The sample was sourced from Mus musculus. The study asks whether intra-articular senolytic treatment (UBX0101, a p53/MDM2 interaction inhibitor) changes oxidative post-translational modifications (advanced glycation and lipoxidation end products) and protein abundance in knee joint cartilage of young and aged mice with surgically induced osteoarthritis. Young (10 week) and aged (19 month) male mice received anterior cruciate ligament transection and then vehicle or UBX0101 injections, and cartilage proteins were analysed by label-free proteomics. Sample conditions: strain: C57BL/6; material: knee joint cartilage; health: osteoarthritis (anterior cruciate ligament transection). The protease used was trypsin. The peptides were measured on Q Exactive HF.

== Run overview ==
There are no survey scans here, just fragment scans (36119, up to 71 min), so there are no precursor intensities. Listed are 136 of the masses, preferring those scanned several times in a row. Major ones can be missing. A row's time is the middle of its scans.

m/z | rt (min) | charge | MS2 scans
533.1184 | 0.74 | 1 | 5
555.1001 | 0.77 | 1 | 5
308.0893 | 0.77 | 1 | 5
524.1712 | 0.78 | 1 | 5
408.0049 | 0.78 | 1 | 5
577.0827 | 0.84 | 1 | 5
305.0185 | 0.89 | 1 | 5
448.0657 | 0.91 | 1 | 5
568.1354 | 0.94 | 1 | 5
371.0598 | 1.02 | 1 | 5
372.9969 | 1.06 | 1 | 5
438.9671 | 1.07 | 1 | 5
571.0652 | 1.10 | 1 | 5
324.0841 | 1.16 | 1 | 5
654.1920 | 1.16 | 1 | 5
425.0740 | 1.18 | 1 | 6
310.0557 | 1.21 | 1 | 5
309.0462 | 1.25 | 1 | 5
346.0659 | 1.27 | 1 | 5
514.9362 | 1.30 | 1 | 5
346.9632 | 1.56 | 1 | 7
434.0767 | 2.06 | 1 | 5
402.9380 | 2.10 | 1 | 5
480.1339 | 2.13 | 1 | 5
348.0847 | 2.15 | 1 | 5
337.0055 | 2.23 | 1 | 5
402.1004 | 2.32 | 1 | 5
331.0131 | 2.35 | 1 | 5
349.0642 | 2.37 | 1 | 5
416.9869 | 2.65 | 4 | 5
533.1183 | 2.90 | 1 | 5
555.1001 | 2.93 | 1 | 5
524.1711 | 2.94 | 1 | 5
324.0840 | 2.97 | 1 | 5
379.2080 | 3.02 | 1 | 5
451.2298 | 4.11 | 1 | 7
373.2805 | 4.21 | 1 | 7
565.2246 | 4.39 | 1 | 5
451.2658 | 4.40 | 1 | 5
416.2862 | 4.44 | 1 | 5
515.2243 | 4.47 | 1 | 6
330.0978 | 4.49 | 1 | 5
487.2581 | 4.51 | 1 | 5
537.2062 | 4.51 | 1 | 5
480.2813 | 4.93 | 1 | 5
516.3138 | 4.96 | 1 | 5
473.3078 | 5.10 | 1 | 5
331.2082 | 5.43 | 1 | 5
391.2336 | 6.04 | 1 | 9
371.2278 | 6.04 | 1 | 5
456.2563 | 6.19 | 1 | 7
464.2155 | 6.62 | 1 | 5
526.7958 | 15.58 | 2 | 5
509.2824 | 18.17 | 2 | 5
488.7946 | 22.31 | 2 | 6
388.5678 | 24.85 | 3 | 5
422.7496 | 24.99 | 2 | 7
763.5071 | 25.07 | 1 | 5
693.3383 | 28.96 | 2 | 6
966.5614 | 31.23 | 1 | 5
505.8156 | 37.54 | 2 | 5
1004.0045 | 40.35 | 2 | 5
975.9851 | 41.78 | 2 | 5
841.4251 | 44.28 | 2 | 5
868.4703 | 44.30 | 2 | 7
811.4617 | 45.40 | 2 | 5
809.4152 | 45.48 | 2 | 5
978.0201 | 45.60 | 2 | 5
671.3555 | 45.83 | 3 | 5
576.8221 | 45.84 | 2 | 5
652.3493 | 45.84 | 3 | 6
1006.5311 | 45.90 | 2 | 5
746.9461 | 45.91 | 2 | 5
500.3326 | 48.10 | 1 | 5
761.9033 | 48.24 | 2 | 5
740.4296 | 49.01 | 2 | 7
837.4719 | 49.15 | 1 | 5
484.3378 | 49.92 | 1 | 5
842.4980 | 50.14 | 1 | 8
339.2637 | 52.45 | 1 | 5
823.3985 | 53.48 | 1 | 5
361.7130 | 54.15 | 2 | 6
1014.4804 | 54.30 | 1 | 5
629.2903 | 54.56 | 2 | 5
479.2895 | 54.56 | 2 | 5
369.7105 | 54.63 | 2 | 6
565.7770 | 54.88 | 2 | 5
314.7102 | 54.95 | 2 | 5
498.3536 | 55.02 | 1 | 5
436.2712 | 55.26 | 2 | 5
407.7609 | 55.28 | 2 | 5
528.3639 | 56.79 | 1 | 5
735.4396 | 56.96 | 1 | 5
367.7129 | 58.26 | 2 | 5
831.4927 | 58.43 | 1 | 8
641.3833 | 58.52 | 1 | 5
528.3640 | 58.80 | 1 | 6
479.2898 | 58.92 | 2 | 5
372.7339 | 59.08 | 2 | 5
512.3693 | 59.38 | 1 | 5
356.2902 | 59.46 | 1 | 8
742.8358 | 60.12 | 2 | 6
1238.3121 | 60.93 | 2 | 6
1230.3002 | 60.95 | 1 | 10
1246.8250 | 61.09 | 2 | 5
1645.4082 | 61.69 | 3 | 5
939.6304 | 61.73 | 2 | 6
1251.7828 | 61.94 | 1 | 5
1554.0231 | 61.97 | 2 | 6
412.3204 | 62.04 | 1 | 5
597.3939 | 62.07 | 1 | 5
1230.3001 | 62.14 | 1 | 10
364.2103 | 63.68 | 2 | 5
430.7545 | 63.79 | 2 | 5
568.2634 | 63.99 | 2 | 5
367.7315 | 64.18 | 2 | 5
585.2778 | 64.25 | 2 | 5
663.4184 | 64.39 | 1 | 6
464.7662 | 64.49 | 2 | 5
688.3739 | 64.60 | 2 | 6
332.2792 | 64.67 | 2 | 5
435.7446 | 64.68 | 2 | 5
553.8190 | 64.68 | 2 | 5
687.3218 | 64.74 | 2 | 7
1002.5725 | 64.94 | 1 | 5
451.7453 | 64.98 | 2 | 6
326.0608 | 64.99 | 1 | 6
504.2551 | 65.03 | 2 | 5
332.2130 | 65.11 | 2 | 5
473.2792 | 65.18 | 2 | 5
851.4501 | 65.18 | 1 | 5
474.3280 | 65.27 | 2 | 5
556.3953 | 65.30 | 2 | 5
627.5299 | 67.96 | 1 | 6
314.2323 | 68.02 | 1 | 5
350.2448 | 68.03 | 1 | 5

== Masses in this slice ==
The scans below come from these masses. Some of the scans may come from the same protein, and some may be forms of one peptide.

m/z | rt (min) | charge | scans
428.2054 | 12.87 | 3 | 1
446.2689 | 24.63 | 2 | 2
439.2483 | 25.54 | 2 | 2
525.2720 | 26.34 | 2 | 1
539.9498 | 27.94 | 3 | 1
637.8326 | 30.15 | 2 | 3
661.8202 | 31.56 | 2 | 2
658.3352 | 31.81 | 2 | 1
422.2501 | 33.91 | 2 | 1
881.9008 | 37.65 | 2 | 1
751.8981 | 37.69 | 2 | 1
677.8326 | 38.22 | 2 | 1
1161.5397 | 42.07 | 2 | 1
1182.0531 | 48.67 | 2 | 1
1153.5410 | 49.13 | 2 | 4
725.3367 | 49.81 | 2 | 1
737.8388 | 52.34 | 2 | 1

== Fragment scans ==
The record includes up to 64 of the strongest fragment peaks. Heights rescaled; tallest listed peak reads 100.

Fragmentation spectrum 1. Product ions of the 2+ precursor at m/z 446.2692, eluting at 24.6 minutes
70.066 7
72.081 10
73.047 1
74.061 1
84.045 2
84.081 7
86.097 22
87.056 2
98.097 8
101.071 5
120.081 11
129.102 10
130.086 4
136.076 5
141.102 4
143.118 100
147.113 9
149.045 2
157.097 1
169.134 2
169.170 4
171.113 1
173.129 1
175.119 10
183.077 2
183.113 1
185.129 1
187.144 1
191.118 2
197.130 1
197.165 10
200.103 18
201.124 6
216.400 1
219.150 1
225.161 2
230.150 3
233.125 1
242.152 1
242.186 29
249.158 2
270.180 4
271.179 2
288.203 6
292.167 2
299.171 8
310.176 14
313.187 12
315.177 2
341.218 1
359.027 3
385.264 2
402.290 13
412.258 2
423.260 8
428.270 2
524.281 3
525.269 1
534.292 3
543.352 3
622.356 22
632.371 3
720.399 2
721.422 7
Hits:
1. [Carbamidomethyl]-LVAQLYK (0.90)
Protein: Citrate synthase, mitochondrial (Cs, Q9CZU6)
Peak labels:
| m/z | ion |
|---|---|
| 72.081 | Imm-V |
| 84.045 | Imm-Q-NH3 |
| 84.081 | Imm-K-NH3 |
| 86.097 | Imm-L/I |
| 101.071 | Imm-Q |
| 129.102 | y1-H2O |
| 130.086 | y1-NH3 |
| 136.076 | Imm-Y |
| 143.118 | a1 |
| 147.113 | y1 |
| 171.113 | b1 |
| 200.103 | internal AQ |
| 242.152 | internal QL |
| 242.186 | a2 |
| 270.180 | b2 |
| 292.167 | y2-H2O |
| 299.171 | internal VAQ |
| 310.176 | y2 |
| 313.187 | internal AQL |
| 341.218 | b3 |
| 412.258 | internal VAQL |
| 423.260 | y3 |
| 534.292 | y4-NH3 |
| 622.356 | y5 |
| 721.422 | y6 |

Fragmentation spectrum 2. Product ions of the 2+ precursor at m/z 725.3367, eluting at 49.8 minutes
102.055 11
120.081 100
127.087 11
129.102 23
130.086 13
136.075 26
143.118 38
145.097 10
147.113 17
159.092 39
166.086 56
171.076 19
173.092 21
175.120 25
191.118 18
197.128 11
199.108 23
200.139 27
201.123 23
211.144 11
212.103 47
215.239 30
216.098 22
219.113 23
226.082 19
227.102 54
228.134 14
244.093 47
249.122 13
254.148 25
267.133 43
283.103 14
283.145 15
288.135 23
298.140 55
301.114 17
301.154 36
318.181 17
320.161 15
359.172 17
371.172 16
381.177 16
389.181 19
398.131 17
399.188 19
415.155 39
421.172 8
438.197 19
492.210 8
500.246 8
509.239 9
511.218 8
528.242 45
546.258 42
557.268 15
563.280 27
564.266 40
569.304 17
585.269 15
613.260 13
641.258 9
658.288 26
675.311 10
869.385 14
Hits:
1. NEGNIFPNPEATF (0.99)
Protein: FACT complex subunit SPT16 (Supt16h, Q920B9)
Peak labels:
| m/z | ion |
|---|---|
| 102.055 | Imm-E |
| 120.081 | Imm-F |
| 166.086 | y1 |
| 216.098 | a2 |
| 226.082 | b2-H2O |
| 244.093 | b2 |
| 249.122 | y2-H2O |
| 267.133 | y2 |
| 283.103 | b3-H2O |
| 298.140 | internal PEA |
| 301.114 | b3 |
| 320.161 | y3-H2O |
| 359.172 | internal FPN |
| 398.131 | b4-NH3 |
| 399.188 | internal PEAT |
| 415.155 | b4 |
| 438.197 | internal PNPE |
| 500.246 | a5 |
| 509.239 | internal PNPEA |
| 511.218 | b5-NH3 |
| 528.242 | b5 |
| 546.258 | y5-H2O |
| 564.266 | y5 |
| 658.288 | b6-NH3 |
| 675.311 | b6 |
| 869.385 | b8-NH3 |

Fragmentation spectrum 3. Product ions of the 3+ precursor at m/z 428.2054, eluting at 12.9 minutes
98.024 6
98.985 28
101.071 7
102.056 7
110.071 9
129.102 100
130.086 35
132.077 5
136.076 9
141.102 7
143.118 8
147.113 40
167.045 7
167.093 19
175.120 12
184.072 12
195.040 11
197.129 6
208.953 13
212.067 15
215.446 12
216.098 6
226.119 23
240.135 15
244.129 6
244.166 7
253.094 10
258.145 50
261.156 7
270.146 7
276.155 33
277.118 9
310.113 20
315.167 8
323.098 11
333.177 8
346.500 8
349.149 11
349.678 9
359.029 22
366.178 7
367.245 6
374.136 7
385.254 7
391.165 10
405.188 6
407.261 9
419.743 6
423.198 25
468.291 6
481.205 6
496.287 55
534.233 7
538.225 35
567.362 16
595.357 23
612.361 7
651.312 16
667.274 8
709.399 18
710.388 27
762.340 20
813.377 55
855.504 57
Hits:
1. NNQIDH[Carbamidomethyl]IDEK (0.30)
2. NNQIDHIDE[Carbamidomethyl]K (0.05)
The site of the modification is ambiguous.
Protein: Lumican (Lum, P51885), if the peptide is right
Peak labels, taking the likeliest candidate:
| m/z | ion |
|---|---|
| 101.071 | Imm-Q |
| 102.056 | Imm-E |
| 110.071 | Imm-H |
| 129.102 | y1-H2O |
| 130.086 | y1-NH3 |
| 147.113 | y1 |
| 212.067 | b2-NH3 |
| 258.145 | y2-H2O |
| 276.155 | y2 |
| 349.678 | y5^2 |
| 423.198 | internal IDH[Carbamidomethyl] |
| 538.225 | internal DH[Carbamidomethyl]ID |
| 813.377 | y6 |

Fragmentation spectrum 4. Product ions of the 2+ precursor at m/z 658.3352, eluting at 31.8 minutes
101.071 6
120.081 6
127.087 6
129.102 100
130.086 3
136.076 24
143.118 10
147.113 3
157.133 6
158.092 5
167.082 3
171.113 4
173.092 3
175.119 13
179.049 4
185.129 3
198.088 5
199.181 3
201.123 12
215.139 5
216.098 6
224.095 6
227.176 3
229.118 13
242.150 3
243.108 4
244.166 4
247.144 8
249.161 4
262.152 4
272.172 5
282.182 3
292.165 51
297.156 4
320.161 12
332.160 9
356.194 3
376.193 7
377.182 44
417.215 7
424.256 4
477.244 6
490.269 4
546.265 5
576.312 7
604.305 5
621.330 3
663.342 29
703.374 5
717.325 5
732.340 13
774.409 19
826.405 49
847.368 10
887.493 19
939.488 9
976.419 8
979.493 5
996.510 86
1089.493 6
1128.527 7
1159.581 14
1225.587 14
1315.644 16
Hits:
1. [Carbamidomethyl]-VYGLYSVTNSR (0.85)
Protein: Tyrosine-protein phosphatase non-receptor type 6 (Ptpn6, P29351)
Peak labels:
| m/z | ion |
|---|---|
| 129.102 | a1 |
| 136.076 | Imm-Y |
| 143.118 | internal GL-CO |
| 158.092 | y1-NH3 |
| 171.113 | internal GL |
| 175.119 | y1 |
| 198.088 | internal TN-H2O |
| 201.123 | internal VT |
| 216.098 | internal TN |
| 262.152 | y2 |
| 292.165 | a2 |
| 320.161 | b2 |
| 376.193 | y3 |
| 377.182 | b3 |
| 477.244 | y4 |
| 490.269 | b4 |
| 576.312 | y5 |
| 663.342 | y6 |
| 826.405 | y7 |
| 939.488 | y8 |
| 979.493 | y9-NH3 |
| 996.510 | y9 |
| 1159.581 | y10 |

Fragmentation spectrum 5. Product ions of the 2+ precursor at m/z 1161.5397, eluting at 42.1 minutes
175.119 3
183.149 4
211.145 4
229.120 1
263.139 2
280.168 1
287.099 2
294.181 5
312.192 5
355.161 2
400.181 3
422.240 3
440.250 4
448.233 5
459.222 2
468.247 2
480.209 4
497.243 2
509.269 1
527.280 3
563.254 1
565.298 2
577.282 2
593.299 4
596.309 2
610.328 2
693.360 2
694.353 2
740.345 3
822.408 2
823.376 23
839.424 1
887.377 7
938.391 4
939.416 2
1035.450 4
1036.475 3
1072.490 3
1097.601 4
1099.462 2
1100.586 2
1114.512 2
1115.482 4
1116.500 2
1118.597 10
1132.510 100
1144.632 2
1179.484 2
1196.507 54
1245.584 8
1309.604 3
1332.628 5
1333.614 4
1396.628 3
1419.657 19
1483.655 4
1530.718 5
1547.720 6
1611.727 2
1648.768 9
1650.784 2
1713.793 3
Hits:
1. LDGNPLTQSSLPPDM[Oxidation]YEC[Carbamidomethyl]LR (0.99)
Protein: Lumican (Lum, P51885)
Peak labels:
| m/z | ion |
|---|---|
| 175.119 | y1 |
| 229.120 | b2 |
| 287.099 | internal DGN |
| 294.181 | internal PLT-H2O |
| 312.192 | internal PLT |
| 400.181 | b4 |
| 440.250 | internal PLTQ |
| 448.233 | y3 |
| 480.209 | b5-NH3 |
| 497.243 | b5 |
| 577.282 | y4 |
| 593.299 | b6-NH3 |
| 610.328 | b6 |
| 693.360 | b7-H2O |
| 694.353 | b7-NH3 |
| 740.345 | y5 |
| 822.408 | b8-NH3 |
| 823.376 | y6-CH4SO |
| 839.424 | b8 |
| 887.377 | y6 |
| 1099.462 | y8 |
| 1132.510 | y9-CH4SO |
| 1179.484 | y9-NH3 |
| 1196.507 | y9 |
| 1309.604 | y10 |
| 1332.628 | y11-CH4SO |
| 1396.628 | y11 |
| 1419.657 | y12-CH4SO |
| 1483.655 | y12 |
| 1547.720 | y13-CH4SO |
| 1611.727 | y13 |
| 1648.768 | y14-CH4SO |

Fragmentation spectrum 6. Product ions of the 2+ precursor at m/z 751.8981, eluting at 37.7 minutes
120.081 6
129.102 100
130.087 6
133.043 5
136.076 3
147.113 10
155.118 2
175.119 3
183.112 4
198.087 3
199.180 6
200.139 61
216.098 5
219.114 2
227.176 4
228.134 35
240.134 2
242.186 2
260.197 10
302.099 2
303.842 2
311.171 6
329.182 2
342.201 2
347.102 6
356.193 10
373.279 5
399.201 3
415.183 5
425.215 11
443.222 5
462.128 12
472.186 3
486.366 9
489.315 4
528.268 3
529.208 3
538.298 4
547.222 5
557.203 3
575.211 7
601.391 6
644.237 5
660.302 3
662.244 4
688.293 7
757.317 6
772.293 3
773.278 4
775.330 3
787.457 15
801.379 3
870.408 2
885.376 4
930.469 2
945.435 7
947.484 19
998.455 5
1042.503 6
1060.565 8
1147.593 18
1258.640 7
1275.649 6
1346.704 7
Hits:
1. [Carbamidomethyl]-VAQSLC[Carbamidomethyl]GEDLIIK (0.85)
Protein: TAR DNA-binding protein 43 (Tardbp, Q921F2)
Peak labels:
| m/z | ion |
|---|---|
| 129.102 | a1 |
| 130.087 | y1-NH3 |
| 133.043 | Imm-C(cam) |
| 147.113 | y1 |
| 198.087 | internal QS-H2O |
| 199.180 | internal LI-CO |
| 200.139 | a2 |
| 216.098 | internal QS |
| 227.176 | internal LI |
| 228.134 | b2 |
| 242.186 | y2-H2O |
| 260.197 | y2 |
| 302.099 | internal GED |
| 311.171 | internal QSL-H2O |
| 329.182 | internal QSL |
| 342.201 | internal DLI |
| 347.102 | internal C[Carbamidomethyl]GE |
| 356.193 | b3 |
| 373.279 | y3 |
| 415.183 | internal GEDL |
| 425.215 | b4-H2O |
| 443.222 | b4 |
| 462.128 | internal C[Carbamidomethyl]GED |
| 486.366 | y4 |
| 538.298 | b5-H2O |
| 601.391 | y5 |
| 787.457 | y7 |
| 885.376 | b8-NH3 |
| 930.469 | y8-NH3 |
| 947.484 | y8 |
| 1060.565 | y9 |
| 1147.593 | y10 |
| 1258.640 | y11-NH3 |
| 1275.649 | y11 |
| 1346.704 | y12 |

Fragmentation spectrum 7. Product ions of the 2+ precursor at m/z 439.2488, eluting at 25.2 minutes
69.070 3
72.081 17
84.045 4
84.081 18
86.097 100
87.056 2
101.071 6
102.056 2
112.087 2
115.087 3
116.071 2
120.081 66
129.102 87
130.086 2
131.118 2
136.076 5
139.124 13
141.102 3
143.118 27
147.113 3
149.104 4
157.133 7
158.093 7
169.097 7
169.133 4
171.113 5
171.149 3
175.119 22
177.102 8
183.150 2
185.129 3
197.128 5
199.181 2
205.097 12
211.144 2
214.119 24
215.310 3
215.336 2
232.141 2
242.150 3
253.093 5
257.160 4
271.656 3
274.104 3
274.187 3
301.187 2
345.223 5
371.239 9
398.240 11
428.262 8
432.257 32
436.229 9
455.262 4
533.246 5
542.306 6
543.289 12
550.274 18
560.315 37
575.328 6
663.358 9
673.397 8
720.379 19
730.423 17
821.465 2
Hits:
1. [Carbamidomethyl]-FLKEAGR (0.80)
Protein: Plasma membrane calcium-transporting ATPase 2 (Atp2b2, Q9R0K7), if the peptide is right
Peak labels:
| m/z | ion |
|---|---|
| 84.045 | Imm-E-H2O |
| 84.081 | Imm-K-NH3 |
| 86.097 | Imm-L/I |
| 102.056 | Imm-E |
| 112.087 | Imm-R-NH3 |
| 120.081 | Imm-F |
| 158.093 | y1-NH3 |
| 175.119 | y1 |
| 177.102 | a1 |
| 205.097 | b1 |
| 232.141 | y2 |
| 271.656 | y5-H2O^2 |
| 428.262 | b3-H2O |
| 542.306 | y5-H2O |
| 543.289 | y5-NH3 |
| 560.315 | y5 |
| 673.397 | y6 |

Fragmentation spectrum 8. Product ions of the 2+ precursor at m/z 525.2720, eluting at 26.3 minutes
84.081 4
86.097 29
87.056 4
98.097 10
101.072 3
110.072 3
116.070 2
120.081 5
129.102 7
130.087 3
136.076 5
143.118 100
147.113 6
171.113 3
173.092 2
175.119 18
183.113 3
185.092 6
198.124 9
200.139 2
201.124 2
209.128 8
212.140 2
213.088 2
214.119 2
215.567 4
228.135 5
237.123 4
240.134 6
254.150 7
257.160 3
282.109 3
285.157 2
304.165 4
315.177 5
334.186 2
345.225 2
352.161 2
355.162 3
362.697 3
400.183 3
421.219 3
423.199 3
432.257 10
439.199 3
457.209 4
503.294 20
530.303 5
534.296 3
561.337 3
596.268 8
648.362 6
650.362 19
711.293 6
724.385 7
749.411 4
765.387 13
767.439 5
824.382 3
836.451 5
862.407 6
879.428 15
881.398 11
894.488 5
Hits:
1. [Carbamidomethyl]-LNDFASAVR (0.90)
Protein: Cytochrome c oxidase subunit 5A, mitochondrial (Cox5a, P12787)
Peak labels:
| m/z | ion |
|---|---|
| 86.097 | Imm-L/I |
| 87.056 | Imm-N |
| 120.081 | Imm-F |
| 143.118 | a1 |
| 171.113 | b1 |
| 175.119 | y1 |
| 257.160 | a2 |
| 285.157 | b2 |
| 345.225 | y3 |
| 400.183 | b3 |
| 432.257 | y4 |
| 503.294 | y5 |
| 650.362 | y6 |
| 765.387 | y7 |
| 862.407 | y8-NH3 |
| 879.428 | y8 |

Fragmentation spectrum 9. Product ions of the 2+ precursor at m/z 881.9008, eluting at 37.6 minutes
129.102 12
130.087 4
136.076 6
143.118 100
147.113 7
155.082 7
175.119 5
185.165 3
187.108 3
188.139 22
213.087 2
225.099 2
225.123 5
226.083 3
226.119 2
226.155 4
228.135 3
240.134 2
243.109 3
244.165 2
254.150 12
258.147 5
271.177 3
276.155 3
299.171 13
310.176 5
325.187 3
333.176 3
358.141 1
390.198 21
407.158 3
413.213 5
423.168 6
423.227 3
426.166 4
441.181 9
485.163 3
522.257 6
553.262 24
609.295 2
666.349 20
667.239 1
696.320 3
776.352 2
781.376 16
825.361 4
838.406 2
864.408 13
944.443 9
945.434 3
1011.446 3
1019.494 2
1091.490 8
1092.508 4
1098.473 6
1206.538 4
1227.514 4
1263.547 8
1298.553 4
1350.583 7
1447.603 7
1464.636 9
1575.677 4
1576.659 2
Hits:
1. [Carbamidomethyl]-IQNSGDFYDLYGGEK (0.70)
Protein: Tyrosine-protein phosphatase non-receptor type 6 (Ptpn6, P29351), if the peptide is right
Peak labels:
| m/z | ion |
|---|---|
| 129.102 | y1-H2O |
| 130.087 | y1-NH3 |
| 136.076 | Imm-Y |
| 143.118 | a1 |
| 147.113 | y1 |
| 243.109 | internal QN |
| 258.147 | y2-H2O |
| 271.177 | a2 |
| 276.155 | y2 |
| 299.171 | b2 |
| 333.176 | y3 |
| 390.198 | y4 |
| 407.158 | internal SGDF |
| 413.213 | b3 |
| 426.166 | internal DFY |
| 553.262 | y5 |
| 666.349 | y6 |
| 781.376 | y7 |
| 944.443 | y8 |
| 1091.490 | y9 |
| 1206.538 | y10 |
| 1263.547 | y11 |
| 1350.583 | y12 |
| 1447.603 | y13-NH3 |
| 1464.636 | y13 |
| 1575.677 | y14-NH3 |

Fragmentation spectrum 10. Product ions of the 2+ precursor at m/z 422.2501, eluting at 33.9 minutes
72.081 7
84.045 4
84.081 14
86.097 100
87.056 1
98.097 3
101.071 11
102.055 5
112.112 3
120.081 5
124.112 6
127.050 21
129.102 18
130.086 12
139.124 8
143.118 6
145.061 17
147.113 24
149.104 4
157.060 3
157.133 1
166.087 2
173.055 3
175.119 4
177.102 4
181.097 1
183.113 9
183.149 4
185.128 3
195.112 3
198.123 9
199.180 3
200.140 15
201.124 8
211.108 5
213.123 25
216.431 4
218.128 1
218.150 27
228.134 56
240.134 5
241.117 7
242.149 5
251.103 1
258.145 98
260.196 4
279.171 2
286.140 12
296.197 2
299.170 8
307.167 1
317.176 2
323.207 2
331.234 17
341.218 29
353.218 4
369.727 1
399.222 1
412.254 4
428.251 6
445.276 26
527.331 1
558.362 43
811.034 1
Hits:
1. [Carbamidomethyl]-DLINLAK (0.85)
Protein: rRNA 2'-O-methyltransferase fibrillarin (Fbl, P35550)
Peak labels:
| m/z | ion |
|---|---|
| 84.081 | Imm-K-NH3 |
| 86.097 | Imm-L/I |
| 87.056 | Imm-N |
| 129.102 | y1-H2O |
| 130.086 | y1-NH3 |
| 145.061 | a1 |
| 147.113 | y1 |
| 157.133 | internal LA-CO |
| 173.055 | b1 |
| 185.128 | internal LA |
| 200.140 | y2-H2O |
| 201.124 | y2-NH3 |
| 218.150 | y2 |
| 228.134 | internal IN |
| 258.145 | a2 |
| 286.140 | b2 |
| 299.170 | internal NLA |
| 331.234 | y3 |
| 341.218 | internal LIN |
| 399.222 | b3 |
| 412.254 | internal INLA |
| 428.251 | y4-NH3 |
| 445.276 | y4 |
| 558.362 | y5 |

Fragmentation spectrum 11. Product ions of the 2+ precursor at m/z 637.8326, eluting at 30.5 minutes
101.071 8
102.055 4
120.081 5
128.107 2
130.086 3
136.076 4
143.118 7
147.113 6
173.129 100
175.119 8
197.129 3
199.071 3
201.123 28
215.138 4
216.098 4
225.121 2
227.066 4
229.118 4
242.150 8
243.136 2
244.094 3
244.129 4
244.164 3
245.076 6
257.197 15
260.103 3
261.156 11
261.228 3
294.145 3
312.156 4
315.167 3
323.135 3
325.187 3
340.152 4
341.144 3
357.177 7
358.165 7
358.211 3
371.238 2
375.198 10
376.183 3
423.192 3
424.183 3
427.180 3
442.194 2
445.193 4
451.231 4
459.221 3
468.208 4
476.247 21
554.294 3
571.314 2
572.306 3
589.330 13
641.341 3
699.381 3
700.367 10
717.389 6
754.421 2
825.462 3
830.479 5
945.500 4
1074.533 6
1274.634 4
Hits:
1. SLQ[Deamidated]DLQLTNNK (0.99)
Protein: Lumican (Lum, P51885)
Peak labels:
| m/z | ion |
|---|---|
| 101.071 | Imm-Q |
| 130.086 | y1-NH3 |
| 147.113 | y1 |
| 173.129 | a2 |
| 197.129 | internal LT-H2O |
| 201.123 | b2 |
| 215.138 | internal LT |
| 216.098 | internal TN |
| 229.118 | internal DL |
| 242.150 | internal LQ |
| 243.136 | internal LQ[Deamidated] |
| 244.129 | y2-NH3 |
| 245.076 | internal Q[Deamidated]D |
| 261.156 | y2 |
| 312.156 | b3-H2O |
| 357.177 | internal DLQ |
| 375.198 | y3 |
| 427.180 | b4-H2O |
| 445.193 | b4 |
| 459.221 | y4-NH3 |
| 476.247 | y4 |
| 571.314 | y5-H2O |
| 572.306 | y5-NH3 |
| 589.330 | y5 |
| 699.381 | y6-H2O |
| 700.367 | y6-NH3 |
| 717.389 | y6 |
| 830.479 | y7 |
| 945.500 | y8 |
| 1074.533 | y9 |

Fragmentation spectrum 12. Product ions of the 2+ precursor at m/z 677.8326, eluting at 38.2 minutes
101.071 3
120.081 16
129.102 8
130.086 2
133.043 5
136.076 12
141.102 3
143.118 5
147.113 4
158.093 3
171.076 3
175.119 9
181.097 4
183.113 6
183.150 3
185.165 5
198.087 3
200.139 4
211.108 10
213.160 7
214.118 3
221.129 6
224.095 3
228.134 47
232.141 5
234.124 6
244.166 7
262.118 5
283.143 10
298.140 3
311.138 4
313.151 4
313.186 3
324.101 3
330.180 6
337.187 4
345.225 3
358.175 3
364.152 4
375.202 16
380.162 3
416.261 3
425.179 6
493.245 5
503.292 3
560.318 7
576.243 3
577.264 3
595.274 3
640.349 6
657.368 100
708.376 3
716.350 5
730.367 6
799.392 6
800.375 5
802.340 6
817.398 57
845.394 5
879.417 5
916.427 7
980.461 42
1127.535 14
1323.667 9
Hits:
1. INFYC[Carbamidomethyl]PGSALGR (0.99)
Protein: FACT complex subunit SPT16 (Supt16h, Q920B9)
Peak labels:
| m/z | ion |
|---|---|
| 120.081 | Imm-F |
| 133.043 | Imm-C(cam) |
| 136.076 | Imm-Y |
| 158.093 | y1-NH3 |
| 175.119 | y1 |
| 200.139 | a2 |
| 211.108 | b2-NH3 |
| 228.134 | b2 |
| 232.141 | y2 |
| 234.124 | internal NF-CO |
| 262.118 | internal NF |
| 283.143 | internal FY-CO |
| 311.138 | internal FY |
| 313.151 | internal PGSA |
| 324.101 | internal YC[Carbamidomethyl] |
| 345.225 | y3 |
| 358.175 | b3-NH3 |
| 375.202 | b3 |
| 416.261 | y4 |
| 425.179 | internal NFY |
| 503.292 | y5 |
| 560.318 | y6 |
| 657.368 | y7 |
| 799.392 | y8-H2O |
| 800.375 | y8-NH3 |
| 817.398 | y8 |
| 980.461 | y9 |
| 1127.535 | y10 |

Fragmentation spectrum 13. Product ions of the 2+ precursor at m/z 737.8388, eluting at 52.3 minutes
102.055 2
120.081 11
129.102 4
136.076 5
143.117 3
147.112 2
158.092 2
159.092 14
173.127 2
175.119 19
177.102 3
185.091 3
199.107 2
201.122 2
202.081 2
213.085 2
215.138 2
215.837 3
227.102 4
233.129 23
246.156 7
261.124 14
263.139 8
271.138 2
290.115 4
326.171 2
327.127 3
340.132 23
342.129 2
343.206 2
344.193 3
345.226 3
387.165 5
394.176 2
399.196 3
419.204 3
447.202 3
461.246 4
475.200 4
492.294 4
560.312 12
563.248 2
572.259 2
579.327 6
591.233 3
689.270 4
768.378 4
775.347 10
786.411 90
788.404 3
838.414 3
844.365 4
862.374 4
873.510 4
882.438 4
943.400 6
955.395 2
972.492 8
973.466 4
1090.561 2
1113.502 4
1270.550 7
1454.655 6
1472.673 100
Hits:
1. C[Pyro-carbamidomethyl]VPYWPEVGTQR (0.50)
Protein: Tyrosine-protein phosphatase non-receptor type 6 (Ptpn6, P29351), if the peptide is right
Peak labels:
| m/z | ion |
|---|---|
| 102.055 | Imm-E |
| 136.076 | Imm-Y |
| 158.092 | y1-NH3 |
| 159.092 | Imm-W |
| 175.119 | y1 |
| 326.171 | internal PEV |
| 340.132 | b3 |
| 447.202 | internal PYW |
| 461.246 | y4 |
| 560.312 | y5 |
| 689.270 | b5 |
| 786.411 | y7 |
| 972.492 | y8 |

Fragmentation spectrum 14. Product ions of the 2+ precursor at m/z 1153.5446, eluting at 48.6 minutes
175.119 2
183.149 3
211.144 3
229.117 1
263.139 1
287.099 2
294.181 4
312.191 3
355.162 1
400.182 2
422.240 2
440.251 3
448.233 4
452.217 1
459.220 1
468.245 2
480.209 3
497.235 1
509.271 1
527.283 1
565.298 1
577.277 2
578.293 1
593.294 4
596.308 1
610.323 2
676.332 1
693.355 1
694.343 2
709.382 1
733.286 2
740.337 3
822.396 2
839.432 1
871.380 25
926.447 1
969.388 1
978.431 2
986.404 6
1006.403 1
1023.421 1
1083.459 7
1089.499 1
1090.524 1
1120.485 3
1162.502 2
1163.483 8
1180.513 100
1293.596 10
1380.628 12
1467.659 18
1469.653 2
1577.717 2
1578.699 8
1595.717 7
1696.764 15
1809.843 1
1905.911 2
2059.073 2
Against scan 5, the neutral mass is about 15.99 Da lighter. Recurring here: that scan's b4, b5, b6, b8, y1, y3, y4 and y5. Moved by the same mass: that scan's y6 to 871.380, y8 to 1083.459, y9 to 1180.513, y10 to 1293.596, y11 to 1380.628.
Hits:
1. LDGNPLTQSSLPPDMYEC[Carbamidomethyl]LR (0.99)
Protein: Lumican (Lum, P51885)
Peak labels:
| m/z | ion |
|---|---|
| 175.119 | y1 |
| 183.149 | internal PL-CO |
| 211.144 | internal PL |
| 229.117 | b2 |
| 287.099 | internal DGN |
| 294.181 | internal PLT-H2O |
| 312.191 | internal PLT |
| 400.182 | b4 |
| 440.251 | internal PLTQ |
| 448.233 | y3 |
| 480.209 | b5-NH3 |
| 497.235 | b5 |
| 527.283 | internal PLTQS |
| 577.277 | y4 |
| 593.294 | b6-NH3 |
| 610.323 | b6 |
| 693.355 | b7-H2O |
| 694.343 | b7-NH3 |
| 733.286 | internal PPDMYE |
| 740.337 | y5 |
| 822.396 | b8-NH3 |
| 839.432 | b8 |
| 871.380 | y6 |
| 969.388 | y7-NH3 |
| 986.404 | y7 |
| 1083.459 | y8 |
| 1162.502 | y9-H2O |
| 1163.483 | y9-NH3 |
| 1180.513 | y9 |
| 1293.596 | y10 |
| 1380.628 | y11 |
| 1467.659 | y12 |
| 1577.717 | y13-H2O |
| 1578.699 | y13-NH3 |
| 1595.717 | y13 |
| 1696.764 | y14 |
| 1809.843 | y15 |

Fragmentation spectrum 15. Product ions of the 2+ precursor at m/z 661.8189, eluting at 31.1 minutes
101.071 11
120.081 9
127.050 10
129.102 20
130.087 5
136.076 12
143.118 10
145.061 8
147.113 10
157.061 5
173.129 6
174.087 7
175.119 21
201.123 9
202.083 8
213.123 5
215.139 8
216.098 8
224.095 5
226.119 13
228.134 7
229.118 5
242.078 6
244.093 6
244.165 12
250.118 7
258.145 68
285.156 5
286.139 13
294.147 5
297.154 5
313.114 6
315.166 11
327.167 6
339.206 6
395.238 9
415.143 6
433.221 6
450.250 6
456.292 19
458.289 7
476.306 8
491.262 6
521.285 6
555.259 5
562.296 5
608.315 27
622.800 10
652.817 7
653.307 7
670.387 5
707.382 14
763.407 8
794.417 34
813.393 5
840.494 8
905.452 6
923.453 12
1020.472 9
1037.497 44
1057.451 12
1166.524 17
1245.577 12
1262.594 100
Hits:
1. [Carbamidomethyl]-DLNESVSAFQR (0.65)
Protein: V-type proton ATPase subunit a (Tcirg1, Q91W06), if the peptide is right
Peak labels:
| m/z | ion |
|---|---|
| 101.071 | Imm-Q |
| 120.081 | Imm-F |
| 145.061 | a1 |
| 175.119 | y1 |
| 258.145 | a2 |
| 286.139 | b2 |
| 433.221 | y3-NH3 |
| 450.250 | y3 |
| 521.285 | y4 |
| 608.315 | y5 |
| 652.817 | parent-H2O^2 |
| 653.307 | parent-NH3^2 |
| 707.382 | y6 |
| 794.417 | y7 |
| 905.452 | y8-H2O |
| 923.453 | y8 |
| 1020.472 | b9 |
| 1037.497 | y9 |

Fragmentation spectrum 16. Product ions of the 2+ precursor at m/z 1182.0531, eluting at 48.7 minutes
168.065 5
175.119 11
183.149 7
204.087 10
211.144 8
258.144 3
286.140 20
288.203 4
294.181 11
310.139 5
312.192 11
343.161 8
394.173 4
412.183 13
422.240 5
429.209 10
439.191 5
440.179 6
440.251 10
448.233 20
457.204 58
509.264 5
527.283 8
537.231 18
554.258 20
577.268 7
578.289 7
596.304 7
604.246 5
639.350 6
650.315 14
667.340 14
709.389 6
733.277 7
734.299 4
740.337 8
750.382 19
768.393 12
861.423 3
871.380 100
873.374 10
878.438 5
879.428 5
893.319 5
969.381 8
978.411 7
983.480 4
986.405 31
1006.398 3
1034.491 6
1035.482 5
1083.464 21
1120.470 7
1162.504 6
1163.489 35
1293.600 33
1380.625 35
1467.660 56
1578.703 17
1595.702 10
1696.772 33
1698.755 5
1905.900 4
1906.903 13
Relative to scan 14, the neutral mass is about 57.02 Da heavier. The peaks in common include scan 14's y6, y7, y8, y10, y11, y12, y13 and y14. Moved by the same mass: scan 14's b2 to 286.140, b4 to 457.204, b5 to 554.258, b6 to 667.340.
Hits:
1. [Carbamidomethyl]-LDGNPLTQSSLPPDMYEC[Carbamidomethyl]LR (0.60)
2. LD[Carbamidomethyl]GNPLTQSSLPPDMYEC[Carbamidomethyl]LR (0.10)
The site of the modification is ambiguous.
Protein: Lumican (Lum, P51885), if the peptide is right
Peak labels, taking the likeliest candidate:
| m/z | ion |
|---|---|
| 175.119 | y1 |
| 183.149 | internal PL-CO |
| 211.144 | internal PL |
| 258.144 | a2 |
| 286.140 | b2 |
| 288.203 | y2 |
| 294.181 | internal PLT-H2O |
| 310.139 | internal PPD |
| 312.192 | internal PLT |
| 343.161 | b3 |
| 429.209 | a4 |
| 439.191 | b4-H2O |
| 440.179 | b4-NH3 |
| 440.251 | internal PLTQ |
| 448.233 | y3 |
| 457.204 | b4 |
| 527.283 | internal PLTQS |
| 537.231 | b5-NH3 |
| 554.258 | b5 |
| 604.246 | internal PPDMY |
| 639.350 | a6 |
| 650.315 | b6-NH3 |
| 667.340 | b6 |
| 740.337 | y5 |
| 750.382 | b7-H2O |
| 768.393 | b7 |
| 871.380 | y6 |
| 878.438 | b8-H2O |
| 879.428 | b8-NH3 |
| 969.381 | y7-NH3 |
| 983.480 | b9 |
| 986.405 | y7 |
| 1083.464 | y8 |
| 1162.504 | y9-H2O |
| 1163.489 | y9-NH3 |
| 1293.600 | y10 |
| 1380.625 | y11 |
| 1467.660 | y12 |
| 1578.703 | y13-NH3 |
| 1595.702 | y13 |
| 1696.772 | y14 |
| 1906.903 | y16 |

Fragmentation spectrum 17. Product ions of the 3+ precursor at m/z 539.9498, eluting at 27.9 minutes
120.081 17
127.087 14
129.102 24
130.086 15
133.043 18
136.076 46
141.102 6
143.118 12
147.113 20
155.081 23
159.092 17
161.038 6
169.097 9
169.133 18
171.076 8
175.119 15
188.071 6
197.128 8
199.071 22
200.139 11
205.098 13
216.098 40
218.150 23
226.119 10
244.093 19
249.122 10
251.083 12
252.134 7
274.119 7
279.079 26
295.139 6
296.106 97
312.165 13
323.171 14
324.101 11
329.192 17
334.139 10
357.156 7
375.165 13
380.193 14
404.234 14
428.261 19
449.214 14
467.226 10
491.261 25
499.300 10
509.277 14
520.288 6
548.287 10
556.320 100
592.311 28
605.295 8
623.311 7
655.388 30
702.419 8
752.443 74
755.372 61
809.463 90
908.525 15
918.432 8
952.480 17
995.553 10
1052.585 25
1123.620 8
Hits:
1. [Carbamidomethyl]-GEPGPAGSVGPVGAVGPR (0.65)
Protein: Collagen alpha-2(I) chain (Col1a2, Q01149), if the peptide is right
Peak labels:
| m/z | ion |
|---|---|
| 175.119 | y1 |
| 216.098 | a2 |
| 226.119 | internal GPA |
| 244.093 | b2 |
| 252.134 | internal PGP |
| 312.165 | y3-NH3 |
| 323.171 | internal PGPA |
| 329.192 | y3 |
| 380.193 | internal PGPAG |
| 428.261 | y4 |
| 467.226 | internal PGPAGS |
| 499.300 | y5 |
| 556.320 | y6 |
| 655.388 | y7 |
| 752.443 | y8 |
| 809.463 | y9 |
| 908.525 | y10 |
| 1052.585 | y12 |
| 1123.620 | y13 |

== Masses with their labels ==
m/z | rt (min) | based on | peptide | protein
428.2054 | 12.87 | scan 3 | NNQIDH[Carbamidomethyl]IDEK (only a guess) | Lum, if the peptide is right
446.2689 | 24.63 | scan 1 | [Carbamidomethyl]-LVAQLYK | Cs
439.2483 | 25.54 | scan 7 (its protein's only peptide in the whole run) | [Carbamidomethyl]-FLKEAGR (uncertain) | Atp2b2, if the peptide is right (rests on one peptide)
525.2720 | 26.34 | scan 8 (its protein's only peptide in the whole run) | [Carbamidomethyl]-LNDFASAVR | Cox5a (rests on one peptide)
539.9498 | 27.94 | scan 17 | [Carbamidomethyl]-GEPGPAGSVGPVGAVGPR (uncertain) | Col1a2, if the peptide is right
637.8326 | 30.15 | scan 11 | SLQ[Deamidated]DLQLTNNK | Lum
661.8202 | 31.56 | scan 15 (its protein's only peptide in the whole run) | [Carbamidomethyl]-DLNESVSAFQR (uncertain) | Tcirg1, if the peptide is right (rests on one peptide)
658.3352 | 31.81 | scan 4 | [Carbamidomethyl]-VYGLYSVTNSR | Ptpn6
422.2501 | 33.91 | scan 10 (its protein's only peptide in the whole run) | [Carbamidomethyl]-DLINLAK | Fbl (rests on one peptide)
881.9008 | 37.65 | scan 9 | [Carbamidomethyl]-IQNSGDFYDLYGGEK (uncertain) | Ptpn6, if the peptide is right
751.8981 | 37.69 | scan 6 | [Carbamidomethyl]-VAQSLC[Carbamidomethyl]GEDLIIK | Tardbp
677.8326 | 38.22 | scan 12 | INFYC[Carbamidomethyl]PGSALGR | Supt16h
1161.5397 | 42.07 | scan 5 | LDGNPLTQSSLPPDM[Oxidation]YEC[Carbamidomethyl]LR | Lum
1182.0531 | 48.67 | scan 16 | [Carbamidomethyl]-LDGNPLTQSSLPPDMYEC[Carbamidomethyl]LR (uncertain) | Lum, if the peptide is right
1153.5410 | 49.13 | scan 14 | LDGNPLTQSSLPPDMYEC[Carbamidomethyl]LR | Lum
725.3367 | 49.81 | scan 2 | NEGNIFPNPEATF | Supt16h
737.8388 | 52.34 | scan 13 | C[Pyro-carbamidomethyl]VPYWPEVGTQR (only a guess) | Ptpn6, if the peptide is right

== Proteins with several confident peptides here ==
- Scans 2 and 12: 2 peptides of FACT complex subunit SPT16 (Supt16h, Q920B9). These scans cover residues 570-594 of its 1047 residues.
- Scans 5, 11 and 14: 2 peptides of Lumican (Lum, P51885). These scans cover residues 138-148 and 311-330 of its 338 residues. Scans 3 and 16 may belong here too.